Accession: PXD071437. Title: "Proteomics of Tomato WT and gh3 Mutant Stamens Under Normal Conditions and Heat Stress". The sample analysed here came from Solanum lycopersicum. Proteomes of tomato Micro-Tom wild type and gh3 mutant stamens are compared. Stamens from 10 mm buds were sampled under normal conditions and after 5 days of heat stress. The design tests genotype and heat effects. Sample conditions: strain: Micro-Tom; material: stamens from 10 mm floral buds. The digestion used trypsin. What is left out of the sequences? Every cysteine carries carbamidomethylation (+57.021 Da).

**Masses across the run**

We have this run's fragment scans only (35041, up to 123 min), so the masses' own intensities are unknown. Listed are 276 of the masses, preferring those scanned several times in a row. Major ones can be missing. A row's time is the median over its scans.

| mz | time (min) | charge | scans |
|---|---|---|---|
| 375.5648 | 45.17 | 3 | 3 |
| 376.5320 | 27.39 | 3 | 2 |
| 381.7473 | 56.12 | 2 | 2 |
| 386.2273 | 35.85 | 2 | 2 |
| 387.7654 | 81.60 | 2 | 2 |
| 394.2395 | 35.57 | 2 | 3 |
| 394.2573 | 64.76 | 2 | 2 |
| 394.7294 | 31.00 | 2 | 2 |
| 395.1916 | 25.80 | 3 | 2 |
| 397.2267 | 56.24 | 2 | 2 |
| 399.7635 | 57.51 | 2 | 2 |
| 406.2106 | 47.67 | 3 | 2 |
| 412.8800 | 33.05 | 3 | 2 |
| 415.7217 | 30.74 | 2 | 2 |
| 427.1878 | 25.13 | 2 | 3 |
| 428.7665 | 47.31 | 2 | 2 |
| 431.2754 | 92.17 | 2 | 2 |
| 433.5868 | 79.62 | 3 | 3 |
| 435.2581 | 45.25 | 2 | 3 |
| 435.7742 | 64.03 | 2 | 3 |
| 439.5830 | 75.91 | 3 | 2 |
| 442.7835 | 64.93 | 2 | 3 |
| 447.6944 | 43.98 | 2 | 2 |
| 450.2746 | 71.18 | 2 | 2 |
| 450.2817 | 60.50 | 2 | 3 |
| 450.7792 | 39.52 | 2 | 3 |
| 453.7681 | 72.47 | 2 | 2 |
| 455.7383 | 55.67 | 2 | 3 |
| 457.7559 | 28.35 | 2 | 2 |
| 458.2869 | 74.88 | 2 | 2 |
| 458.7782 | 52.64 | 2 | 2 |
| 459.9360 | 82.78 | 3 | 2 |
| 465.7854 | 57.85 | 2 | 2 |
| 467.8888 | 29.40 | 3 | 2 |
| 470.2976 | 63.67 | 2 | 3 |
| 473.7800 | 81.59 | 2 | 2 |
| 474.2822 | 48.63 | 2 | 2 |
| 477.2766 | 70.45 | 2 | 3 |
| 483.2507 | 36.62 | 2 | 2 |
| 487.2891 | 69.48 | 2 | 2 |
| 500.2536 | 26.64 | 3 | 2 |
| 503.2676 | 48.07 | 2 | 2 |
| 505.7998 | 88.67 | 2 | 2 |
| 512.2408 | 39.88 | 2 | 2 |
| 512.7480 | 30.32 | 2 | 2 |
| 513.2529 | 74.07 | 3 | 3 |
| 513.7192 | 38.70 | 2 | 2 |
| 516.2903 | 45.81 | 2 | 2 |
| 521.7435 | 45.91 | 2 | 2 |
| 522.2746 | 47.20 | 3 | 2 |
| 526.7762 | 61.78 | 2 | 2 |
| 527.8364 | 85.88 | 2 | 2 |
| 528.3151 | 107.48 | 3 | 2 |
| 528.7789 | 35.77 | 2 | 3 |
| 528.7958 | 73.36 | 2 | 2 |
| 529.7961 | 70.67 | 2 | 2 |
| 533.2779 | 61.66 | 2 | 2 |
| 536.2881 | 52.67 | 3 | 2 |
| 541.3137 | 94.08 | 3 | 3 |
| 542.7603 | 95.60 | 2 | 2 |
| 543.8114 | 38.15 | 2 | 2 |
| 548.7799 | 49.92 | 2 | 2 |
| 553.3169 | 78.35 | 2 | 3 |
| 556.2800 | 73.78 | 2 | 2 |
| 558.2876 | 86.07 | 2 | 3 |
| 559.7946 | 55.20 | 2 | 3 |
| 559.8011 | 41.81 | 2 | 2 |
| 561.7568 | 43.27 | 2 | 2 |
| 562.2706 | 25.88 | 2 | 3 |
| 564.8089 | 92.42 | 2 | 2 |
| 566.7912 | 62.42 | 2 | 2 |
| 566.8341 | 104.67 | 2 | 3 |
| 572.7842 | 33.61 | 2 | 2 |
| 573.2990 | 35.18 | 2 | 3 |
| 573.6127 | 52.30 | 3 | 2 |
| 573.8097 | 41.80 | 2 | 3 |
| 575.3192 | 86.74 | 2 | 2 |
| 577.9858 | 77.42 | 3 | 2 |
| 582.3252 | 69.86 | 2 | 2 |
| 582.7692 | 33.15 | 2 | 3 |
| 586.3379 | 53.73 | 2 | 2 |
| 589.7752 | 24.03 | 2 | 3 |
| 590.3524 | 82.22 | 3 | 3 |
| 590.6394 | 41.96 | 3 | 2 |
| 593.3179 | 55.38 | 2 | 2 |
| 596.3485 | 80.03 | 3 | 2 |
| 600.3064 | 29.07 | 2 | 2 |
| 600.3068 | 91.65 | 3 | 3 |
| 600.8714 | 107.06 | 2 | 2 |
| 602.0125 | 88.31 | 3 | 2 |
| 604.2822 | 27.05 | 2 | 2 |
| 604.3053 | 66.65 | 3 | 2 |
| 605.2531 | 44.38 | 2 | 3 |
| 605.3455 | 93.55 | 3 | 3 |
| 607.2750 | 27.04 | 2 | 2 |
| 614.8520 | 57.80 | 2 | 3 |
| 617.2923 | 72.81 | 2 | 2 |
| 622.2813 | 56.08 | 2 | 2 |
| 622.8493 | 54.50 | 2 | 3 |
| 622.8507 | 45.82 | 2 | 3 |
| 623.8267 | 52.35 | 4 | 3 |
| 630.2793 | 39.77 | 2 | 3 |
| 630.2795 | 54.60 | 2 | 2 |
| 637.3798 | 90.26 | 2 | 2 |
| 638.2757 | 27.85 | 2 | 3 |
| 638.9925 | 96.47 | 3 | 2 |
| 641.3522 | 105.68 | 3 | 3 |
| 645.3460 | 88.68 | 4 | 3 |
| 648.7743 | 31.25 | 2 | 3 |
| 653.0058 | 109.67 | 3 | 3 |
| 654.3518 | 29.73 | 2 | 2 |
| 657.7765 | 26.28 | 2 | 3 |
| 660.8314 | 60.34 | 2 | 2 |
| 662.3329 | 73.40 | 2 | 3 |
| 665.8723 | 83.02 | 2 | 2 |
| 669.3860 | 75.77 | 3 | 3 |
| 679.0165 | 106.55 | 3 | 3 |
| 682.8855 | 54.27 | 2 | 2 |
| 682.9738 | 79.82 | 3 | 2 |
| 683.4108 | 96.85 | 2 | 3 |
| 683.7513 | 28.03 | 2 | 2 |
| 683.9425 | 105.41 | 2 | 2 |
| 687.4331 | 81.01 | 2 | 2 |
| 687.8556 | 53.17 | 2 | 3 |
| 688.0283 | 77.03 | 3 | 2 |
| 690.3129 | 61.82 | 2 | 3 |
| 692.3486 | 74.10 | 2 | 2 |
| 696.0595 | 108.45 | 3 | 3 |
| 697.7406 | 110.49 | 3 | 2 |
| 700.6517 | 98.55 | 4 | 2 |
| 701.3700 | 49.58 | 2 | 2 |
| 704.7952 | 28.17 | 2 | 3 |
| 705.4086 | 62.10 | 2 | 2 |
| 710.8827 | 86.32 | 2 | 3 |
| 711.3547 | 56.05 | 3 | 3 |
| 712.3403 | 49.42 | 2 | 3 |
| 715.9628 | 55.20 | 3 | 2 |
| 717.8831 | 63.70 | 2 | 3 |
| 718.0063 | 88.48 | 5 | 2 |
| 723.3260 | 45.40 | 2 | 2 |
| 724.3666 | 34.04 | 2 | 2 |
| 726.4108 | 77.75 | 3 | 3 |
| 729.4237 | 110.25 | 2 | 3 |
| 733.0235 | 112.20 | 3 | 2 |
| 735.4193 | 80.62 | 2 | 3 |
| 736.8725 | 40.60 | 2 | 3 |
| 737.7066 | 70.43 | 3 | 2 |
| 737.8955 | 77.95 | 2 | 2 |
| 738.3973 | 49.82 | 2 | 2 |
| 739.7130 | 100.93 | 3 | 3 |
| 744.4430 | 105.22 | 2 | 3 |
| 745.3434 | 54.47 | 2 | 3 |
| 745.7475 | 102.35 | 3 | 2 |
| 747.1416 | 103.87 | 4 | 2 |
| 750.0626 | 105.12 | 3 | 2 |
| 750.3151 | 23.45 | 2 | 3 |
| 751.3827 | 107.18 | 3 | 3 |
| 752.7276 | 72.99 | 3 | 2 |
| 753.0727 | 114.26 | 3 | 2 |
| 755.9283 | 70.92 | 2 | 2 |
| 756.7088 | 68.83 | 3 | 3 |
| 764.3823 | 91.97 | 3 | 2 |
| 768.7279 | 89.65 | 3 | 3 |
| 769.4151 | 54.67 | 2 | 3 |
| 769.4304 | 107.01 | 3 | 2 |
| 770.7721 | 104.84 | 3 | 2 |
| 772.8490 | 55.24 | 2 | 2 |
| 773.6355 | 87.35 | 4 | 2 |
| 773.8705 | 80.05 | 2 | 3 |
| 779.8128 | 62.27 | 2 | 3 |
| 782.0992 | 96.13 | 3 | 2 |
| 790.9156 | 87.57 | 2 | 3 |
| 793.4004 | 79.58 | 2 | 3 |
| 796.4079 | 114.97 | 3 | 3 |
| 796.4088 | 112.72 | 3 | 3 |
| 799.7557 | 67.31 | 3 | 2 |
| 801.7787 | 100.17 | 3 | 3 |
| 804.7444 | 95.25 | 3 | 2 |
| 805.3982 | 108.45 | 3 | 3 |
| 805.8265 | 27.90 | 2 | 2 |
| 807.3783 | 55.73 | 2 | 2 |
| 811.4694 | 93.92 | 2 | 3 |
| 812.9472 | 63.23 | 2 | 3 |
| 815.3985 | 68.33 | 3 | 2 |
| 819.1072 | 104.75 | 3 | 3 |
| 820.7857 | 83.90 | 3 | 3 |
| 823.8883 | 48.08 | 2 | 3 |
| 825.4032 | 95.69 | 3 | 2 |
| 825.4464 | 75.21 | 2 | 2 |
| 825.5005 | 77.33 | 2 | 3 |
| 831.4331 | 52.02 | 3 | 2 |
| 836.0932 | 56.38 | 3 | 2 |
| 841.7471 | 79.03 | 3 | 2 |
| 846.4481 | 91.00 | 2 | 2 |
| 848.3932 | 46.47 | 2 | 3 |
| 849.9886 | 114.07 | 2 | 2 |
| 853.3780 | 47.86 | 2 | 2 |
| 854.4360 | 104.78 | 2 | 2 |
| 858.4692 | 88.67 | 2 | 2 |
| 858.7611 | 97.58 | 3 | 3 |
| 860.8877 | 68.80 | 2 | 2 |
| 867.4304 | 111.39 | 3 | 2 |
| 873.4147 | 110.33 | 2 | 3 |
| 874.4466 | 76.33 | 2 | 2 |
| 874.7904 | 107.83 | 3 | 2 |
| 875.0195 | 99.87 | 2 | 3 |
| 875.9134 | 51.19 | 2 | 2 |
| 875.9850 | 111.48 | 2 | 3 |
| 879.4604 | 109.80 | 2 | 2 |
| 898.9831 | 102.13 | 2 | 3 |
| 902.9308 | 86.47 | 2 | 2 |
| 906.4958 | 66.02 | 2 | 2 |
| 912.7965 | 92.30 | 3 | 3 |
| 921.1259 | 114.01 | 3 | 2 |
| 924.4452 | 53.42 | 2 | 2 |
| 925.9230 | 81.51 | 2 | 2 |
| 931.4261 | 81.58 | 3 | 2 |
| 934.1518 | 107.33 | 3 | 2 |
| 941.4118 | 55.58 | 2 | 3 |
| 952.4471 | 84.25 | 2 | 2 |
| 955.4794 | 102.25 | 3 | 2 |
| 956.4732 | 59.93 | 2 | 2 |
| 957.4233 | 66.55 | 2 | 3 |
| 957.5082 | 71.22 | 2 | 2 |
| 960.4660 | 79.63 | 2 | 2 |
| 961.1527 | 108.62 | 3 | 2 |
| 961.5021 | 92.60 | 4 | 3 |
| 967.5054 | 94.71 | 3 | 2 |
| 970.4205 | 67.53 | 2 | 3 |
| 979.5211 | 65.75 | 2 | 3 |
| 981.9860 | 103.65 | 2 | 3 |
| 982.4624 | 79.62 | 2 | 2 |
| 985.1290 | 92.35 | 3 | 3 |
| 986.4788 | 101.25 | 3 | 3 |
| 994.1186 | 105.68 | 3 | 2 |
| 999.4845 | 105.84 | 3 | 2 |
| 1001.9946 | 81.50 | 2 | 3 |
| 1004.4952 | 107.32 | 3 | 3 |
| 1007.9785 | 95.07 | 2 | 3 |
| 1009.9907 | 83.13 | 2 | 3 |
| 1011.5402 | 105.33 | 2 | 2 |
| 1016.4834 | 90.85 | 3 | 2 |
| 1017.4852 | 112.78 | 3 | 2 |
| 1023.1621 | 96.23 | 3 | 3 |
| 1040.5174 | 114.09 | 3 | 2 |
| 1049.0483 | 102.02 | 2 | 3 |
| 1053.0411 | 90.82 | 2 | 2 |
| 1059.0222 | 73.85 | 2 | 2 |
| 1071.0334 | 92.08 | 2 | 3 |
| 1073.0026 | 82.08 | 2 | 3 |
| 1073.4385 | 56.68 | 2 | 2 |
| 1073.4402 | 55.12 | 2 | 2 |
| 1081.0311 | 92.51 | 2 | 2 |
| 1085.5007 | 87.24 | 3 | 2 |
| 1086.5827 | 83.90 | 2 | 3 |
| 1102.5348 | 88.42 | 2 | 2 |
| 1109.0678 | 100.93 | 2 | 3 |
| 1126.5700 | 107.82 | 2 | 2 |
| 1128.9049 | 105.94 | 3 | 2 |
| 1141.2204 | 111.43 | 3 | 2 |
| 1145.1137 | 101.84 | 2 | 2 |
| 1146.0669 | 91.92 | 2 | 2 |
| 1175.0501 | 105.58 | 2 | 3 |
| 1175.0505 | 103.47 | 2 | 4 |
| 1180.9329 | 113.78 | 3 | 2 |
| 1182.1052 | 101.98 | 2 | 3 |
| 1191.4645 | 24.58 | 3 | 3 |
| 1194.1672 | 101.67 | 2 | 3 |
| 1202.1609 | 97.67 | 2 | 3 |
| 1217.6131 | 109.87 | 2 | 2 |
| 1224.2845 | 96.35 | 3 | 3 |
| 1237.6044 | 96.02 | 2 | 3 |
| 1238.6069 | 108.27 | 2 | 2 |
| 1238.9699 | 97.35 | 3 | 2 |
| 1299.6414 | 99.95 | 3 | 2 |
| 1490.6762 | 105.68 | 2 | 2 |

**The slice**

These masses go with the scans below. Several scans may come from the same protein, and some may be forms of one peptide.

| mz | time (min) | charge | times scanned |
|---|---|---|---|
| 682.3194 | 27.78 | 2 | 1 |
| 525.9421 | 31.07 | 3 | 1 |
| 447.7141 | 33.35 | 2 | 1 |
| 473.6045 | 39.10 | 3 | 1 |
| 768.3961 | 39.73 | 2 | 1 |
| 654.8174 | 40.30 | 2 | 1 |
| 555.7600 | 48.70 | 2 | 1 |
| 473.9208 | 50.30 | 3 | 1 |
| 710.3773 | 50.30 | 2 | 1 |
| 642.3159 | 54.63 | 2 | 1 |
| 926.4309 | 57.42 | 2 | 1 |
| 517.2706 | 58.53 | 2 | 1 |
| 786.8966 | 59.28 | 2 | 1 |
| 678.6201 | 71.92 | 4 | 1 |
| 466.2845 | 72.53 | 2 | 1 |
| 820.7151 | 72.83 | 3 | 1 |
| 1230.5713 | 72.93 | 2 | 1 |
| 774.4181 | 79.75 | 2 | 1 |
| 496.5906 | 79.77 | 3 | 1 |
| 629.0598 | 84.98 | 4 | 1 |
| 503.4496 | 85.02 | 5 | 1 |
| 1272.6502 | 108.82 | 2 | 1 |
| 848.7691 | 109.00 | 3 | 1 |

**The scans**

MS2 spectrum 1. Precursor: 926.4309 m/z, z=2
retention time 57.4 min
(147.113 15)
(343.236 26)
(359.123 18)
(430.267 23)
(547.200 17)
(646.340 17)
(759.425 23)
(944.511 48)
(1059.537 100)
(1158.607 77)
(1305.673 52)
Sequence: STDNEFVDGQISESPVK
Probability correct: 99%
Protein: ACT domain-containing protein (LOC101258465, A0A3Q7GYE7)
Peak annotations: y1 at 147.113 | y3 at 343.236 | DNE internal at 359.123 | y4 at 430.267 | b5 at 547.200 | y6 at 646.340 | y7 at 759.425 | y9 at 944.511 | y10 at 1059.537 | y11 at 1158.607 | y12 at 1305.673

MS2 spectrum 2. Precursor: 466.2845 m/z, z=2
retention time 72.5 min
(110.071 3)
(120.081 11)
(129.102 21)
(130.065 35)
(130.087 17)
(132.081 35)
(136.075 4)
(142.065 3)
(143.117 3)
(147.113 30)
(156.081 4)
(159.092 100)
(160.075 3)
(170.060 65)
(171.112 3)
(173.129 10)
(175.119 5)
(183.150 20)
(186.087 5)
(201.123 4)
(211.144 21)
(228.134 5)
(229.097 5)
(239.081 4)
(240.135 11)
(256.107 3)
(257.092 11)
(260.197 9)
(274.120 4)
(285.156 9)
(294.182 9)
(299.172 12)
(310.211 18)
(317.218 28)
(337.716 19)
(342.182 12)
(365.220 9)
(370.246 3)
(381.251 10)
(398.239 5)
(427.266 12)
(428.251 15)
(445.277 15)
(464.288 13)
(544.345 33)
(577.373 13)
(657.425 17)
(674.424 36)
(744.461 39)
Sequence: GSLPLVAFK
Probability correct: 98%
Protein: Serine aminopeptidase S33 domain-containing protein (LOC101255399, A0A3Q7GQV0)
Peak annotations: F immonium at 120.081 | y1-18 at 129.102 | y1-17 at 130.087 | y1 at 147.113 | b3-18 at 240.135 | y2 at 294.182 | PLV internal at 310.211 | y6^2 at 337.716 | y3 at 365.220 | PLVA internal at 381.251 | y4 at 464.288 | y5 at 577.373 | y6 at 674.424

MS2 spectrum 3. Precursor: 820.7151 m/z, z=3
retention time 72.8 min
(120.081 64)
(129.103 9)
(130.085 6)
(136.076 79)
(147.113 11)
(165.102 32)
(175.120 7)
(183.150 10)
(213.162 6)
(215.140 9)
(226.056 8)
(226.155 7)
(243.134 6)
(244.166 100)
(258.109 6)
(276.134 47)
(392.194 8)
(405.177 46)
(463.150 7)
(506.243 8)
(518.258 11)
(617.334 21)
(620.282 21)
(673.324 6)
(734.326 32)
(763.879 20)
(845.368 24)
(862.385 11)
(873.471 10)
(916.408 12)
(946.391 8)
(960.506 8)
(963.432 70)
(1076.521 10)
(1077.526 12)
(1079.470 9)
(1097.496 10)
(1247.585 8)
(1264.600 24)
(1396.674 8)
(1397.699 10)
Sequence: FQEIVDDSYVSTLTQNNNNMK
Probability correct: 99%
Protein: Pectinesterase inhibitor domain-containing protein (A0A3Q7ENI1)
Peak annotations: F immonium at 120.081 | y1-18 at 129.103 | y1-17 at 130.085 | Y immonium at 136.076 | y1 at 147.113 | IV internal at 213.162 | TL internal at 215.140 | EI internal at 243.134 | QE internal at 258.109 | b2 at 276.134 | y3 at 392.194 | b3 at 405.177 | y4 at 506.243 | b4 at 518.258 | b5 at 617.334 | y5 at 620.282 | y12-18^2 at 673.324 | y6 at 734.326 | y13^2 at 763.879 | y7-17 at 845.368 | y7 at 862.385 | b8-18 at 916.408 | y8-17 at 946.391 | y8 at 963.432 | y9 at 1076.521 | y9 13C at 1077.526 | b9-18 at 1079.470 | b9 at 1097.496 | y11-17 at 1247.585 | y11 at 1264.600

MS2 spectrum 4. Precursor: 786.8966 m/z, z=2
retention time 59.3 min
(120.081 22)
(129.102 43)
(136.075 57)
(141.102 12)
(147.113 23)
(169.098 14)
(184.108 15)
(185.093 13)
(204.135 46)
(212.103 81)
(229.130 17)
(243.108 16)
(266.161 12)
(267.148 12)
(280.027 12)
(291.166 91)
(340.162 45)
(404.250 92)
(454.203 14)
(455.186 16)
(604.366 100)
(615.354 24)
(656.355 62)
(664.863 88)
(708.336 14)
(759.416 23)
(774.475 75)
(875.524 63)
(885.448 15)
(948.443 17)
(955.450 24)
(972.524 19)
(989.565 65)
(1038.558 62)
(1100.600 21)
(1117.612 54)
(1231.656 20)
Sequence: EDPNQNTGISILSGK
Probability correct: 99%
Protein: a variant or close relative of Pectinesterase (LOC101260941, A0A3Q7GS13)
Peak annotations: y1-18 at 129.102 | y1 at 147.113 | PN-28 internal at 184.108 | y2 at 204.135 | PN internal at 212.103 | NQ internal at 243.108 | y3 at 291.166 | PNQ internal at 340.162 | y4 at 404.250 | PNQN internal at 454.203 | DPNQ internal at 455.186 | y6 at 604.366 | y13-17^2 at 656.355 | y13^2 at 664.863 | y8 at 774.475 | y9 at 875.524 | y10-17 at 972.524 | y10 at 989.565 | y11-17 at 1100.600 | y11 at 1117.612 | y12 at 1231.656

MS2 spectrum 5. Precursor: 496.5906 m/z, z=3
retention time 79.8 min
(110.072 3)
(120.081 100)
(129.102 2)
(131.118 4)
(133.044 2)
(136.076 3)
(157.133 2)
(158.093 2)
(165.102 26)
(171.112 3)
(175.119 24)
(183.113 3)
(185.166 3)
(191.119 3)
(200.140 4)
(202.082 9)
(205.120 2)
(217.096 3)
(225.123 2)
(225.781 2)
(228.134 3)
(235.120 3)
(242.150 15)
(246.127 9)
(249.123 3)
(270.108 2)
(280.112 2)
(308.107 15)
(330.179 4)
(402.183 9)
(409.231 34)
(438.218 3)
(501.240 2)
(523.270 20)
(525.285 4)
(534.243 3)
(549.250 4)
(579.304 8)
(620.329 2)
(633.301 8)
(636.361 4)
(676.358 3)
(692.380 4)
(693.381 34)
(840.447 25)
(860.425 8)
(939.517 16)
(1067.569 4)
Sequence: FCLQVFGLNPHR
Probability correct: 99%
Protein: Pectinesterase inhibitor domain-containing protein (A0A3Q7ENI1)
Peak annotations: H immonium at 110.072 | F immonium at 120.081 | C(cam) immonium at 133.044 | y1-17 at 158.093 | GL internal at 171.112 | y1 at 175.119 | QV-28 internal at 200.140 | y3^2 at 205.120 | QV internal at 228.134 | PH internal at 235.120 | LQ internal at 242.150 | a2 at 280.112 | b2 at 308.107 | CLQ internal at 402.183 | y3 at 409.231 | y4 at 523.270 | b4 at 549.250 | y5 at 636.361 | y6-17 at 676.358 | y6 at 693.381 | y7 at 840.447 | y8 at 939.517 | y9 at 1067.569

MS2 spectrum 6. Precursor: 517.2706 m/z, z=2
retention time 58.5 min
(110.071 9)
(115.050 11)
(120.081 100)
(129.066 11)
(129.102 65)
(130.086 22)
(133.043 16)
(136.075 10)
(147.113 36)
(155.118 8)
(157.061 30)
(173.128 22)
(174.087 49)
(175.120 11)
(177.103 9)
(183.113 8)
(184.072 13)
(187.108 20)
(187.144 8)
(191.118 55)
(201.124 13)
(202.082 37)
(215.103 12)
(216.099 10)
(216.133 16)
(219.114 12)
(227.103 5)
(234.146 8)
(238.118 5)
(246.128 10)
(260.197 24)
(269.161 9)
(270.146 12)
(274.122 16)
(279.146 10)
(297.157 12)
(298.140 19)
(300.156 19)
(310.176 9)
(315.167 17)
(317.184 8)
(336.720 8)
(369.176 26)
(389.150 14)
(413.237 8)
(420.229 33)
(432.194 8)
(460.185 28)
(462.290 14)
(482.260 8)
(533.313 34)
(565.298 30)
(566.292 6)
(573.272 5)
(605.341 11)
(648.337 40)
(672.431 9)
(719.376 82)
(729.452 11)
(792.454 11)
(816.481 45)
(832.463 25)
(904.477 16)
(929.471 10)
Sequence: NSLADLCIK
Probability correct: 99%
Protein: Pectinesterase inhibitor domain-containing protein (A0A3Q7ENI1)
Peak annotations: y1-18 at 129.102 | y1-17 at 130.086 | C(cam) immonium at 133.043 | y1 at 147.113 | a2 at 174.087 | b2-18 at 184.072 | b2 at 202.082 | y2 at 260.197 | b3-18 at 297.157 | b3-17 at 298.140 | LAD internal at 300.156 | b3 at 315.167 | b4-17 at 369.176 | DLC internal at 389.150 | LADL internal at 413.237 | y3 at 420.229 | ADLC internal at 460.185 | y4 at 533.313 | y5 at 648.337 | y6 at 719.376 | y7 at 832.463

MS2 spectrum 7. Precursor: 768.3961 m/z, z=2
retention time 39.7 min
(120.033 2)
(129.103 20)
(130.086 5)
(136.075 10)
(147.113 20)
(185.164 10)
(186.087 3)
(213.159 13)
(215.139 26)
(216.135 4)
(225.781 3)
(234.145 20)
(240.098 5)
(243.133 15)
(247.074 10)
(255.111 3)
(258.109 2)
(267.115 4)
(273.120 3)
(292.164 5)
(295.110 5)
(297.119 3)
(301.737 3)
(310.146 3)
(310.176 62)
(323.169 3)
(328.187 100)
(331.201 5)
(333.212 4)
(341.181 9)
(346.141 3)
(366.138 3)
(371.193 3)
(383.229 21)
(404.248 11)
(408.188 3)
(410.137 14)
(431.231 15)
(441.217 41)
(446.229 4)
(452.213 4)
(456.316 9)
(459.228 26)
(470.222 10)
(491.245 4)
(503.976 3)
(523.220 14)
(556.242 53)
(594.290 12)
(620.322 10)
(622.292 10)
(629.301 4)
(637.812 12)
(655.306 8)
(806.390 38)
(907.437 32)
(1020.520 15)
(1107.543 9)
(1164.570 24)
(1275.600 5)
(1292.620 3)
Sequence: not identified

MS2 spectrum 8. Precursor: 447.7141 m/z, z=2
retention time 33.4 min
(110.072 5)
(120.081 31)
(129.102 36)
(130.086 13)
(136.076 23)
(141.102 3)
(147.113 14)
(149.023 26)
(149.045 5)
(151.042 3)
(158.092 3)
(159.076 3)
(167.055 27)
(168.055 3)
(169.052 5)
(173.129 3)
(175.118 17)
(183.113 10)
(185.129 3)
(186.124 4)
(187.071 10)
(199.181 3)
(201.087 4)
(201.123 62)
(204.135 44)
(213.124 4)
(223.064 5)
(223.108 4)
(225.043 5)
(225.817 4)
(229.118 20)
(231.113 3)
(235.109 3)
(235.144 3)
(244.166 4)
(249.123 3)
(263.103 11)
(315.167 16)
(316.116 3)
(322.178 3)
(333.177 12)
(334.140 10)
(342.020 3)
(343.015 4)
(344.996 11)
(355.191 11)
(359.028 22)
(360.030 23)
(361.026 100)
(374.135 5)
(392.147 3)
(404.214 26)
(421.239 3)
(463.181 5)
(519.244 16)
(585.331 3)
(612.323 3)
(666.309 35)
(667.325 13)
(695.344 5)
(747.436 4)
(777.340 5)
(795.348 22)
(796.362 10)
Sequence: VEFDAEGK
Probability correct: 99%
Protein: Guanosine nucleotide diphosphate dissociation inhibitor (LOC101261051, A0A3Q7HLY0)
Peak annotations: F immonium at 120.081 | y1-18 at 129.102 | y1-17 at 130.086 | y1 at 147.113 | y2-18 at 186.124 | a2 at 201.123 | y2 at 204.135 | b2 at 229.118 | y3-18 at 315.167 | DAE internal at 316.116 | y3 at 333.177 | FDA internal at 334.140 | EFD-18 internal at 374.135 | EFD internal at 392.147 | y4 at 404.214 | EFDA internal at 463.181 | y5 at 519.244 | y6 at 666.309 | y7-18 at 777.340 | y7 at 795.348

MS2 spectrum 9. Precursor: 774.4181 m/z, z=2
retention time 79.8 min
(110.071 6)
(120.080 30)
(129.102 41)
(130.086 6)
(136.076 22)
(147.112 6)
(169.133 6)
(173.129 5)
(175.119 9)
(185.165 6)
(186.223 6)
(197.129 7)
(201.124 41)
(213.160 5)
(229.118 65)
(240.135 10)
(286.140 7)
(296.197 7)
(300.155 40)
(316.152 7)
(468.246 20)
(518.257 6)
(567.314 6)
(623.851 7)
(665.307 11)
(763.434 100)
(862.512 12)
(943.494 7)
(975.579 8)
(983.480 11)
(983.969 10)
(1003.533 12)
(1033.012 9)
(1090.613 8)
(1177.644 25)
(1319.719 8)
Sequence: VEAASDLVPVVSSFK
Probability correct: 99%
Protein: Pectinesterase (LOC101260941, A0A3Q7GS13)
Peak annotations: F immonium at 120.080 | y1-18 at 129.102 | y1-17 at 130.086 | y1 at 147.112 | VP-28 internal at 169.133 | LV-28 internal at 185.165 | VP internal at 197.129 | a2 at 201.124 | LV internal at 213.160 | b2 at 229.118 | VPV internal at 296.197 | b3 at 300.155 | SDL internal at 316.152 | y4 at 468.246 | y5 at 567.314 | y7 at 763.434 | y9 at 975.579 | y10 at 1090.613 | y11 at 1177.644 | y13 at 1319.719

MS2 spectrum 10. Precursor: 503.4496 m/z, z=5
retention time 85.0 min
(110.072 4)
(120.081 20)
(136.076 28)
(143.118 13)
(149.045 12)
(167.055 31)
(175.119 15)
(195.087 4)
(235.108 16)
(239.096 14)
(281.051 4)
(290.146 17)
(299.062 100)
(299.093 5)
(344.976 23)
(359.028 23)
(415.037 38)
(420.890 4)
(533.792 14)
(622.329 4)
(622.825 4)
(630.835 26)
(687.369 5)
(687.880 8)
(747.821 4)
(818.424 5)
Sequence: YGLDDNTVDFIGHALALHRDDR
Probability correct: 90%
Protein: Guanosine nucleotide diphosphate dissociation inhibitor (LOC101261051, A0A3Q7HLY0)
Peak annotations: H immonium at 110.072 | F immonium at 120.081 | Y immonium at 136.076 | y1 at 175.119 | y2 at 290.146 | y11^3 at 420.890 | y9^2 at 533.792 | y11^2 at 630.835 | y12^2 at 687.369 | y14^2 at 818.424

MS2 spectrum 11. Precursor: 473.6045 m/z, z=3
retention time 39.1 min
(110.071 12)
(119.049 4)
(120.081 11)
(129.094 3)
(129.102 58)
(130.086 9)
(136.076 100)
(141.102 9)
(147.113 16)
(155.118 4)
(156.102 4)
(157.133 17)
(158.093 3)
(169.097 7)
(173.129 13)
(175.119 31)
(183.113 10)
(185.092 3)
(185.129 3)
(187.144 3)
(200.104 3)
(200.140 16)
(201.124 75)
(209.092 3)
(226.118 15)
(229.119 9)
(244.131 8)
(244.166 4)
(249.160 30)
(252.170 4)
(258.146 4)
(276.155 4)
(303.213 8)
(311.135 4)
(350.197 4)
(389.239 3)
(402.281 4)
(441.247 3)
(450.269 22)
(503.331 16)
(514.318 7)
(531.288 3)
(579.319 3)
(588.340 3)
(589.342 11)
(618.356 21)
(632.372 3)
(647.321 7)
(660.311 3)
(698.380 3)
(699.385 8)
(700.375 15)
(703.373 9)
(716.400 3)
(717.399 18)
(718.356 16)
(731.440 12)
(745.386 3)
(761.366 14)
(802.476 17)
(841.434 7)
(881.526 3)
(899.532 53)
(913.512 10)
Sequence: YLDKPALDTVKR
Probability correct: 99%
Protein: a variant or close relative of Guanosine nucleotide diphosphate dissociation inhibitor (LOC101261051, A0A3Q7HLY0)
Peak annotations: Y immonium at 136.076 | PA-28 internal at 141.102 | AL-28 internal at 157.133 | y1-17 at 158.093 | PA internal at 169.097 | TV-28 internal at 173.129 | y1 at 175.119 | TV-18 internal at 183.113 | AL internal at 185.129 | TV internal at 201.124 | LD internal at 229.119 | DK internal at 244.131 | a2 at 249.160 | y4^2 at 252.170 | y2 at 303.213 | y3 at 402.281 | y8^2 at 450.269 | y4 at 503.331 | y9^2 at 514.318 | y5 at 618.356 | y6 at 731.440 | y7 at 802.476 | y8-18 at 881.526 | y8 at 899.532

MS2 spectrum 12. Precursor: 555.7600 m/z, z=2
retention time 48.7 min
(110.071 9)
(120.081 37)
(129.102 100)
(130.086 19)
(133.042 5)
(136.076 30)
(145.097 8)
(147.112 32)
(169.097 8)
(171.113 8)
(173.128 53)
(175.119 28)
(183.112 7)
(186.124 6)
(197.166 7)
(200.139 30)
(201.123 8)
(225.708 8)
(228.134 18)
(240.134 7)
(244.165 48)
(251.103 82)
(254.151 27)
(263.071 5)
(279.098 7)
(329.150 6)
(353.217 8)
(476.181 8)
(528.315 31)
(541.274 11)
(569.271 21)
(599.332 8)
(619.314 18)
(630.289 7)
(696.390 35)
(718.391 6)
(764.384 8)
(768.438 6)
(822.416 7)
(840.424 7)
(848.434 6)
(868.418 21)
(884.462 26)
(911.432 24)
Sequence: DYNVDM(ox)IPK
Probability correct: 99%
Protein: Guanosine nucleotide diphosphate dissociation inhibitor (LOC101261051, A0A3Q7HLY0)
Peak annotations: y1-18 at 129.102 | y1-17 at 130.086 | Y immonium at 136.076 | y1 at 147.112 | y2 at 244.165 | a2 at 251.103 | b2 at 279.098 | NVDM(ox) internal at 476.181 | y5 at 619.314 | y6 at 718.391

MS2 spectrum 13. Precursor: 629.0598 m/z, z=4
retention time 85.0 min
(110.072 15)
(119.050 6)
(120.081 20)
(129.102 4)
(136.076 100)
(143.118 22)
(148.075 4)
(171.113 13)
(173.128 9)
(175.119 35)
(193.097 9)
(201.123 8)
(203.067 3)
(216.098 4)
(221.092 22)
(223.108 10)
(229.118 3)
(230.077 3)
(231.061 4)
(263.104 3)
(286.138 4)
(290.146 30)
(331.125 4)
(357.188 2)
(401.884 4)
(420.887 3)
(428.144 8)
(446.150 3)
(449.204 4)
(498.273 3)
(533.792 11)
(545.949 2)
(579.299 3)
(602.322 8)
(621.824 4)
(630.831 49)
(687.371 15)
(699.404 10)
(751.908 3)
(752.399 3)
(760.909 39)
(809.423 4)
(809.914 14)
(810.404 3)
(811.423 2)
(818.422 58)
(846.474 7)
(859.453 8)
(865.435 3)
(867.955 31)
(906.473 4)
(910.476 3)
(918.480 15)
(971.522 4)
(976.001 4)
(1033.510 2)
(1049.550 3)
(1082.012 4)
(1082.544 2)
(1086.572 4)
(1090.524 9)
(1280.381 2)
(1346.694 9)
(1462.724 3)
The same neutral mass as scan 10, in a different charge state and at about the same time. Shared peaks include scan 10's y1, y2, y9^2, y11^2, y11^3, y12^2 and y14^2.
Sequence: YGLDDNTVDFIGHALALHRDDR
Probability correct: 99%
Protein: Guanosine nucleotide diphosphate dissociation inhibitor (LOC101261051, A0A3Q7HLY0)
Peak annotations: H immonium at 110.072 | F immonium at 120.081 | Y immonium at 136.076 | GL-28 internal at 143.118 | GL internal at 171.113 | TV-28 internal at 173.128 | y1 at 175.119 | a2 at 193.097 | TV internal at 201.123 | DD-28 internal at 203.067 | NT internal at 216.098 | b2 at 221.092 | LD internal at 229.118 | DN internal at 230.077 | DD internal at 231.061 | DF internal at 263.104 | GLD internal at 286.138 | y2 at 290.146 | DNT internal at 331.125 | y10^3 at 401.884 | y11^3 at 420.887 | DDNT internal at 446.150 | b4 at 449.204 | y8^2 at 498.273 | y9^2 at 533.792 | y14^3 at 545.949 | y10^2 at 602.322 | y11-18^2 at 621.824 | y11^2 at 630.831 | y12^2 at 687.371 | y13-18^2 at 751.908 | y13-17^2 at 752.399 | y13^2 at 760.909 | y14-18^2 at 809.423 | y14-17^2 at 809.914 | y6 at 811.423 | y14^2 at 818.422 | y7-17 at 865.435 | y15^2 at 867.955 | y16^2 at 918.480 | y9-17 at 1049.550 | y19-17^2 at 1082.012 | y19^2 at 1090.524

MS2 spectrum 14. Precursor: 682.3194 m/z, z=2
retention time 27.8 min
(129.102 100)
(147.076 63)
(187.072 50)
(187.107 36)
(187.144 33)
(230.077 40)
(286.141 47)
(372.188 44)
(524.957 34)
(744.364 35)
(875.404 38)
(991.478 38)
Sequence: ADVSTGDKATVDGGA
Probability correct: 90%
Protein: Serine aminopeptidase S33 domain-containing protein (LOC101255399, A0A3Q7GQV0)
Peak annotations: y2 at 147.076 | b2 at 187.072 | DGG internal at 230.077 | b3 at 286.141 | GDKA internal at 372.188 | y11 at 991.478

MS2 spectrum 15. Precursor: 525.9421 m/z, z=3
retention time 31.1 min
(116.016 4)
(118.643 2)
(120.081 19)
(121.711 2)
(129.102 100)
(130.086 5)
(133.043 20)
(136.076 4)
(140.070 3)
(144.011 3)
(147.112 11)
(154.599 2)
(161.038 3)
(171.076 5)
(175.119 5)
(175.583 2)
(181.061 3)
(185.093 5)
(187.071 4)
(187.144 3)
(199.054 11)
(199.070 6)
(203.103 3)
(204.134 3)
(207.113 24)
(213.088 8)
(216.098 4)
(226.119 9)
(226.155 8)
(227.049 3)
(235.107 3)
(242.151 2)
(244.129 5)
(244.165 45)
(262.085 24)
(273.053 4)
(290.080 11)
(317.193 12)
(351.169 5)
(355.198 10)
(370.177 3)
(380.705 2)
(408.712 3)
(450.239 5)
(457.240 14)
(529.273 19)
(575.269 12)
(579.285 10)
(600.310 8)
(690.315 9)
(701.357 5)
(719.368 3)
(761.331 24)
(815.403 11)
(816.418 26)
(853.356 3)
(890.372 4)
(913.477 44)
Sequence: FKGSDKPPAELGSSR
Probability correct: 90%
Protein: Guanosine nucleotide diphosphate dissociation inhibitor (LOC101261051, A0A3Q7HLY0)
Peak annotations: F immonium at 120.081 | y1 at 175.119 | b7^2 at 380.705 | y8^2 at 408.712 | y9^2 at 457.240 | b10^2 at 529.273 | b14^2 at 701.357 | y7 at 719.368 | y8 at 816.418 | y9 at 913.477

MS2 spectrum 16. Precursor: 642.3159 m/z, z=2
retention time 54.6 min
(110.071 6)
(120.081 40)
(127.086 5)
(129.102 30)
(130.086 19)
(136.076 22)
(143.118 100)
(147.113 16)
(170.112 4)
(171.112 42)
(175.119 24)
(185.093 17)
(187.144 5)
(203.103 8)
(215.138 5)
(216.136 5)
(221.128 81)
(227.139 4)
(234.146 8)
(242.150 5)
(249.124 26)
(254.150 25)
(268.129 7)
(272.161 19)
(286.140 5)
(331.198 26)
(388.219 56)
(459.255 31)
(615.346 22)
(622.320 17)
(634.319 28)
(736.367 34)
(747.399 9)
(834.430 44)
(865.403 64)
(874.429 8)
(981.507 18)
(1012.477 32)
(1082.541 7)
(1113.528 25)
Sequence: GITFENYAGPSK
Probability correct: 99%
Protein: Pectinesterase (LOC101260941, A0A3Q7GS13)
Peak annotations: F immonium at 120.081 | y1-18 at 129.102 | y1-17 at 130.086 | Y immonium at 136.076 | a2 at 143.118 | y1 at 147.113 | b2 at 171.112 | PS internal at 185.093 | IT-28 internal at 187.144 | IT internal at 215.138 | y2-18 at 216.136 | TF-28 internal at 221.128 | y2 at 234.146 | TF internal at 249.124 | b3-18 at 254.150 | b3 at 272.161 | y3 at 331.198 | y4 at 388.219 | y5 at 459.255 | y6 at 622.320 | y7 at 736.367 | y8 at 865.403 | y9 at 1012.477 | y10 at 1113.528

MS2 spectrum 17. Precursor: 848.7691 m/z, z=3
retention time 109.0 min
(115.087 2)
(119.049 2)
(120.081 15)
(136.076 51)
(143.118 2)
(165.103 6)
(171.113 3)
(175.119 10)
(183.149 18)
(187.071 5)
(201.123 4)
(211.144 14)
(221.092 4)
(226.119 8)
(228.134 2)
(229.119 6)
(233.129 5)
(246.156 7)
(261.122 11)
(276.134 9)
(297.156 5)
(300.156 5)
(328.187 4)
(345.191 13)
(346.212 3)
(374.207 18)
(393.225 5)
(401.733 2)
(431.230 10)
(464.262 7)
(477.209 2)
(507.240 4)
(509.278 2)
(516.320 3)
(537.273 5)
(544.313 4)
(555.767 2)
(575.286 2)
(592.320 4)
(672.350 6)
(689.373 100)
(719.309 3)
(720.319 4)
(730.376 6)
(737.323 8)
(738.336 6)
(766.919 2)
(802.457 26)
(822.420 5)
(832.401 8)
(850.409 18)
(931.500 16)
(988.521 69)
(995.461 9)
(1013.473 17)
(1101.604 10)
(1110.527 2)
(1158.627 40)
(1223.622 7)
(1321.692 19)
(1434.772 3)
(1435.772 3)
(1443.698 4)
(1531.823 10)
Sequence: FQGGSPYIYPLYGLGELPQAFAR
Probability correct: 99%
Protein: Guanosine nucleotide diphosphate dissociation inhibitor (LOC101261051, A0A3Q7HLY0)
Peak annotations: F immonium at 120.081 | Y immonium at 136.076 | GL-28 internal at 143.118 | GL internal at 171.113 | y1 at 175.119 | PL-28 internal at 183.149 | GE internal at 187.071 | PL internal at 211.144 | YG internal at 221.092 | PQ internal at 226.119 | GLG internal at 228.134 | PY-28 internal at 233.129 | y2 at 246.156 | PY internal at 261.122 | b2 at 276.134 | PQA internal at 297.156 | LGE internal at 300.156 | y6^2 at 345.191 | PYI internal at 374.207 | y3 at 393.225 | y7^2 at 401.733 | PLYG internal at 431.230 | y4 at 464.262 | b5 at 477.209 | PYIY internal at 537.273 | PLYGL internal at 544.313 | y5 at 592.320 | y6-17 at 672.350 | y6 at 689.373 | b7-18 at 719.309 | b7 at 737.323 | y7 at 802.457 | a8 at 822.420 | b8-18 at 832.401 | b8 at 850.409 | y8 at 931.500 | y9 at 988.521 | b9-18 at 995.461 | b9 at 1013.473 | y10 at 1101.604 | b10 at 1110.527 | y11 at 1158.627 | y12 at 1321.692 | y13 at 1434.772 | y13 13C at 1435.772 | b13 at 1443.698 | y14 at 1531.823

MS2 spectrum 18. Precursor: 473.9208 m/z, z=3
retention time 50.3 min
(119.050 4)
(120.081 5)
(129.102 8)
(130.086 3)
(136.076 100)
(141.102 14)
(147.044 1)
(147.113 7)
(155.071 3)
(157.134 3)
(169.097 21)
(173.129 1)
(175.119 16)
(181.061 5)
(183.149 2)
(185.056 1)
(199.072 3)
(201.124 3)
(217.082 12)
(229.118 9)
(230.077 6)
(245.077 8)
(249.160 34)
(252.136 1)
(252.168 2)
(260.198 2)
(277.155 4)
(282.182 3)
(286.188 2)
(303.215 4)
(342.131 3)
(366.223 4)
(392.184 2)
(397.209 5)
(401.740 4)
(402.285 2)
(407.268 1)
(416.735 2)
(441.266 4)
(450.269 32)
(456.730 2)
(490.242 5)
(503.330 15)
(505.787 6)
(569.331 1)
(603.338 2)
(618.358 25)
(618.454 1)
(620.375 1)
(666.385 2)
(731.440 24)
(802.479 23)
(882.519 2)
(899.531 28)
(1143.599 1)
Sequence: YLDEPALDTVKR
Probability correct: 99%
Protein: Guanosine nucleotide diphosphate dissociation inhibitor (LOC101261051, A0A3Q7HLY0)
Peak annotations: Y immonium at 136.076 | PA-28 internal at 141.102 | PA internal at 169.097 | TV-28 internal at 173.129 | y1 at 175.119 | DT-18 internal at 199.072 | TV internal at 201.124 | DT internal at 217.082 | LD internal at 229.118 | DE internal at 245.077 | a2 at 249.160 | y4^2 at 252.168 | b2 at 277.155 | PAL internal at 282.182 | y2-17 at 286.188 | y2 at 303.215 | DEP internal at 342.131 | y6^2 at 366.223 | b3 at 392.184 | PALD internal at 397.209 | y7^2 at 401.740 | y3 at 402.285 | y8-18^2 at 441.266 | y8^2 at 450.269 | y4 at 503.330 | y9-18^2 at 505.787 | y5 at 618.358 | y6 at 731.440 | y7 at 802.479 | y8 at 899.531 | y10 at 1143.599

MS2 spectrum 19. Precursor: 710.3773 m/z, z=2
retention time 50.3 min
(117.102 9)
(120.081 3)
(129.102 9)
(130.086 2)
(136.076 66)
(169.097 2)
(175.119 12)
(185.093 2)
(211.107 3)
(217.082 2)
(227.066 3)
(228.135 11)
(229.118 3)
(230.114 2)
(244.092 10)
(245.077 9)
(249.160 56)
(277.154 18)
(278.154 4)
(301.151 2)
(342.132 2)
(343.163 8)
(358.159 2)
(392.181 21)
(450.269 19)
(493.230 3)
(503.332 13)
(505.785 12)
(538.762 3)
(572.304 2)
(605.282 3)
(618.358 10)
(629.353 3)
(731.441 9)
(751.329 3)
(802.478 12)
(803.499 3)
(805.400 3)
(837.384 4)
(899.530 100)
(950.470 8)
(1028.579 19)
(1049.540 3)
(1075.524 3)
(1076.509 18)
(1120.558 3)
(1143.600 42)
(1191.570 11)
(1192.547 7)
Same neutral mass as scan 18, at another charge and at about the same time. Recurring here: that scan's y1, y4, y5, y6, y7, y8, y8^2 and y10.
Sequence: YLDEPALDTVKR
Probability correct: 99%
Protein: Guanosine nucleotide diphosphate dissociation inhibitor (LOC101261051, A0A3Q7HLY0)
Peak annotations: Y immonium at 136.076 | PA internal at 169.097 | y1 at 175.119 | DT internal at 217.082 | DE-18 internal at 227.066 | LD internal at 229.118 | DE internal at 245.077 | a2 at 249.160 | b2 at 277.154 | DEP internal at 342.132 | LDE internal at 358.159 | b3 at 392.181 | y8^2 at 450.269 | y4 at 503.332 | y9-18^2 at 505.785 | y10^2 at 572.304 | y5 at 618.358 | y6 at 731.441 | y7 at 802.478 | y8 at 899.530 | y9 at 1028.579 | y10 at 1143.600

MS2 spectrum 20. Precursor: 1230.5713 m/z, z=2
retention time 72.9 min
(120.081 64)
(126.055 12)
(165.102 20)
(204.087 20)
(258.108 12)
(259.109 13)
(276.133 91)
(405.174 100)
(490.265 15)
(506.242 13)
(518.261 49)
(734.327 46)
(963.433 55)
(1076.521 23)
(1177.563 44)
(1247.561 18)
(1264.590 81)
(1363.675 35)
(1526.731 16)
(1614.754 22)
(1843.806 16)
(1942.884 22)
Same neutral mass as scan 3, in a different charge state and at about the same time. The peaks in common include scan 3's b2, b3, b4, y4, y6, y8, y9 and y11.
Sequence: FQEIVDDSYVSTLTQNNNNMK
Probability correct: 99%
Protein: Pectinesterase inhibitor domain-containing protein (A0A3Q7ENI1)
Peak annotations: F immonium at 120.081 | QE internal at 258.108 | b2-17 at 259.109 | b2 at 276.133 | b3 at 405.174 | a4 at 490.265 | y4 at 506.242 | b4 at 518.261 | y6 at 734.327 | y8 at 963.433 | y9 at 1076.521 | y10 at 1177.563 | y11-17 at 1247.561 | y11 at 1264.590 | y12 at 1363.675 | y13 at 1526.731 | y16 at 1843.806 | y17 at 1942.884

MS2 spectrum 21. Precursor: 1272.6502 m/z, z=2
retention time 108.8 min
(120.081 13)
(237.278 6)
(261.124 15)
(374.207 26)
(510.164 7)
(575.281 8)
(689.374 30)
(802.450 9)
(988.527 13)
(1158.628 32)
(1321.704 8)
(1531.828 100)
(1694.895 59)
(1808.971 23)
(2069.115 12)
Same neutral mass as scan 17, at another charge and at about the same time. Shared peaks include scan 17's y6, y9, y11, y12 and y14.
Sequence: FQGGSPYIYPLYGLGELPQAFAR
Probability correct: 90%
Protein: Guanosine nucleotide diphosphate dissociation inhibitor (LOC101261051, A0A3Q7HLY0)
Peak annotations: F immonium at 120.081 | PY internal at 261.124 | PYI internal at 374.207 | y6 at 689.374 | y9 at 988.527 | y11 at 1158.628 | y12 at 1321.704 | y14 at 1531.828 | y15 at 1694.895

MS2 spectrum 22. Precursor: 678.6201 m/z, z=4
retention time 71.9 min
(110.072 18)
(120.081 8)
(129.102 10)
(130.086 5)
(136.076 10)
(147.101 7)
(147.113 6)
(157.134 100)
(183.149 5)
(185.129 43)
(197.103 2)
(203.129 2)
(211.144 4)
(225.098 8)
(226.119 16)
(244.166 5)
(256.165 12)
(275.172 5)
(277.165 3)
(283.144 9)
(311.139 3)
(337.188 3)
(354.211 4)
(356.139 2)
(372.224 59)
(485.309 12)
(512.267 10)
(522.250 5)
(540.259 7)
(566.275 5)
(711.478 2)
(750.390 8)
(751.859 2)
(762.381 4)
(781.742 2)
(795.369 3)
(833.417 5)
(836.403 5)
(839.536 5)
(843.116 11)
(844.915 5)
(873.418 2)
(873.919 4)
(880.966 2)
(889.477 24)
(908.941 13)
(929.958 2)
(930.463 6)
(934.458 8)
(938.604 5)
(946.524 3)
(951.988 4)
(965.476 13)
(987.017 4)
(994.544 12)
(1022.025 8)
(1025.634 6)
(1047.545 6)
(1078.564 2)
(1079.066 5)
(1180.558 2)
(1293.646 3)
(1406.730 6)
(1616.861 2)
Sequence: AIAIMSHPIPNTSESHSVQIILPQK
Probability correct: 99%
Protein: Guanosine nucleotide diphosphate dissociation inhibitor (LOC101261051, A0A3Q7HLY0)
Peak annotations: H immonium at 110.072 | y1-18 at 129.102 | y1-17 at 130.086 | y1 at 147.113 | a2 at 157.134 | PI-28 internal at 183.149 | b2 at 185.129 | SH-28 internal at 197.103 | PI internal at 211.144 | SH internal at 225.098 | PQ internal at 226.119 | b3 at 256.165 | y2 at 275.172 | y3-18 at 354.211 | MSH internal at 356.139 | y3 at 372.224 | y4 at 485.309 | y6 at 711.478 | y21^3 at 781.742 | y7 at 839.536 | y23^3 at 843.116 | y16-17^2 at 880.966 | y16^2 at 889.477 | y8 at 938.604 | y18^2 at 994.544 | y9 at 1025.634
Probably co-isolated: YFITAFDAGQPK (2+), giving y2 at 244.166 | b2 at 311.139 | y7 at 762.381 | y8 at 833.417 | y9 at 934.458 | y10 at 1047.545

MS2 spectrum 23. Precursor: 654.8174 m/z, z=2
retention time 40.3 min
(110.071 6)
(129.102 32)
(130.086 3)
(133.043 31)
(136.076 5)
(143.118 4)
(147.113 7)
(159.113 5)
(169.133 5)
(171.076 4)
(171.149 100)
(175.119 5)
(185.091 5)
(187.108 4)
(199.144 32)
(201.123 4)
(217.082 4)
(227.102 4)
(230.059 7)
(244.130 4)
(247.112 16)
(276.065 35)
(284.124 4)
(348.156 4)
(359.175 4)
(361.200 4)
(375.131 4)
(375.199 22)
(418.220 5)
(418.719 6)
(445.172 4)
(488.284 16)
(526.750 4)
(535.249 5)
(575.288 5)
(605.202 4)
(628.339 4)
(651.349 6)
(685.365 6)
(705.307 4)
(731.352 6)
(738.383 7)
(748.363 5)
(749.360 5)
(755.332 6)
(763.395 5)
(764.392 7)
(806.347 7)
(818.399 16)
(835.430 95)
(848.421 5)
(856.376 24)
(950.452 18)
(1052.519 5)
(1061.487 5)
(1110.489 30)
Sequence: VVCDPSYLNNK
Probability correct: 99%
Protein: a variant or close relative of Guanosine nucleotide diphosphate dissociation inhibitor (LOC101261051, A0A3Q7HLY0)
Peak annotations: y1-18 at 129.102 | y1-17 at 130.086 | C(cam) immonium at 133.043 | Y immonium at 136.076 | y1 at 147.113 | a2 at 171.149 | PS internal at 185.091 | b2 at 199.144 | y2-17 at 244.130 | CD internal at 276.065 | PSY internal at 348.156 | b3 at 359.175 | VCD internal at 375.131 | y3 at 375.199 | y7^2 at 418.220 | y7^2 13C at 418.719 | y4 at 488.284 | PSYLN internal at 575.288 | y5 at 651.349 | y6 at 738.383 | y7-17 at 818.399 | y7 at 835.430 | y8 at 950.452 | y9 at 1110.489

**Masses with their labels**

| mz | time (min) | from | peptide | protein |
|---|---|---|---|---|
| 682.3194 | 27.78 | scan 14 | ADVSTGDKATVDGGA | Serine aminopeptidase S33 domain-containing protein (A0A3Q7GQV0) |
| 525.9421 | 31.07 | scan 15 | FKGSDKPPAELGSSR | Guanosine nucleotide diphosphate dissociation inhibitor (A0A3Q7HLY0) |
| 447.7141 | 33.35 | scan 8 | VEFDAEGK | Guanosine nucleotide diphosphate dissociation inhibitor (A0A3Q7HLY0) |
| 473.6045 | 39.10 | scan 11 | YLDKPALDTVKR | a variant or close relative of Guanosine nucleotide diphosphate dissociation inhibitor (A0A3Q7HLY0) |
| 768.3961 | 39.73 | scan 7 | unlabelled | - |
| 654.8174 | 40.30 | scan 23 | VVCDPSYLNNK | a variant or close relative of Guanosine nucleotide diphosphate dissociation inhibitor (A0A3Q7HLY0) |
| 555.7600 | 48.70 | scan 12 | DYNVDM(ox)IPK | Guanosine nucleotide diphosphate dissociation inhibitor (A0A3Q7HLY0) |
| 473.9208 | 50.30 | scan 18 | YLDEPALDTVKR | Guanosine nucleotide diphosphate dissociation inhibitor (A0A3Q7HLY0) |
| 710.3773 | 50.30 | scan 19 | YLDEPALDTVKR | Guanosine nucleotide diphosphate dissociation inhibitor (A0A3Q7HLY0) |
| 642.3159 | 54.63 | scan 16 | GITFENYAGPSK | Pectinesterase (A0A3Q7GS13) |
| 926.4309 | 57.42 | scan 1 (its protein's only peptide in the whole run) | STDNEFVDGQISESPVK | ACT domain-containing protein (A0A3Q7GYE7) (rests on one peptide) |
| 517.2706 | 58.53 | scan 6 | NSLADLCIK | Pectinesterase inhibitor domain-containing protein (A0A3Q7ENI1) |
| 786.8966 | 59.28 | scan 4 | EDPNQNTGISILSGK | a variant or close relative of Pectinesterase (A0A3Q7GS13) |
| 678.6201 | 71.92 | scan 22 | AIAIMSHPIPNTSESHSVQIILPQK | Guanosine nucleotide diphosphate dissociation inhibitor (A0A3Q7HLY0) |
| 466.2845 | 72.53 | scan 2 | GSLPLVAFK | Serine aminopeptidase S33 domain-containing protein (A0A3Q7GQV0) |
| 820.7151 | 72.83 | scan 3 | FQEIVDDSYVSTLTQNNNNMK | Pectinesterase inhibitor domain-containing protein (A0A3Q7ENI1) |
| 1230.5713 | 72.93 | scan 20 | FQEIVDDSYVSTLTQNNNNMK | Pectinesterase inhibitor domain-containing protein (A0A3Q7ENI1) |
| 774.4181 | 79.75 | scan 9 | VEAASDLVPVVSSFK | Pectinesterase (A0A3Q7GS13) |
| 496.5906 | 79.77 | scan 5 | FCLQVFGLNPHR | Pectinesterase inhibitor domain-containing protein (A0A3Q7ENI1) |
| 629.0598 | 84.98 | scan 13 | YGLDDNTVDFIGHALALHRDDR | Guanosine nucleotide diphosphate dissociation inhibitor (A0A3Q7HLY0) |
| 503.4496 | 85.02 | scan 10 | YGLDDNTVDFIGHALALHRDDR | Guanosine nucleotide diphosphate dissociation inhibitor (A0A3Q7HLY0) |
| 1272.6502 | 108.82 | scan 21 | FQGGSPYIYPLYGLGELPQAFAR | Guanosine nucleotide diphosphate dissociation inhibitor (A0A3Q7HLY0) |
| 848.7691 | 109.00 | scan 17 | FQGGSPYIYPLYGLGELPQAFAR | Guanosine nucleotide diphosphate dissociation inhibitor (A0A3Q7HLY0) |

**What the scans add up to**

- Scans 2 and 14: 2 peptides of Serine aminopeptidase S33 domain-containing protein (LOC101255399, A0A3Q7GQV0). These scans cover residues 205-213 and 321-335 of its 335 residues.
- Scans 3, 5, 6 and 20: 3 peptides of Pectinesterase inhibitor domain-containing protein (A0A3Q7ENI1). These scans cover residues 29-37, 43-54 and 142-162 of its 184 residues.
- Scans 4, 9 and 16: 3 peptides of Pectinesterase (LOC101260941, A0A3Q7GS13) or of its close relatives.
- Scans 8, 10, 11, 12, 13, 15, 17, 18, 19, 21, 22 and 23: 9 peptides of Guanosine nucleotide diphosphate dissociation inhibitor (LOC101261051, A0A3Q7HLY0) or of its close relatives.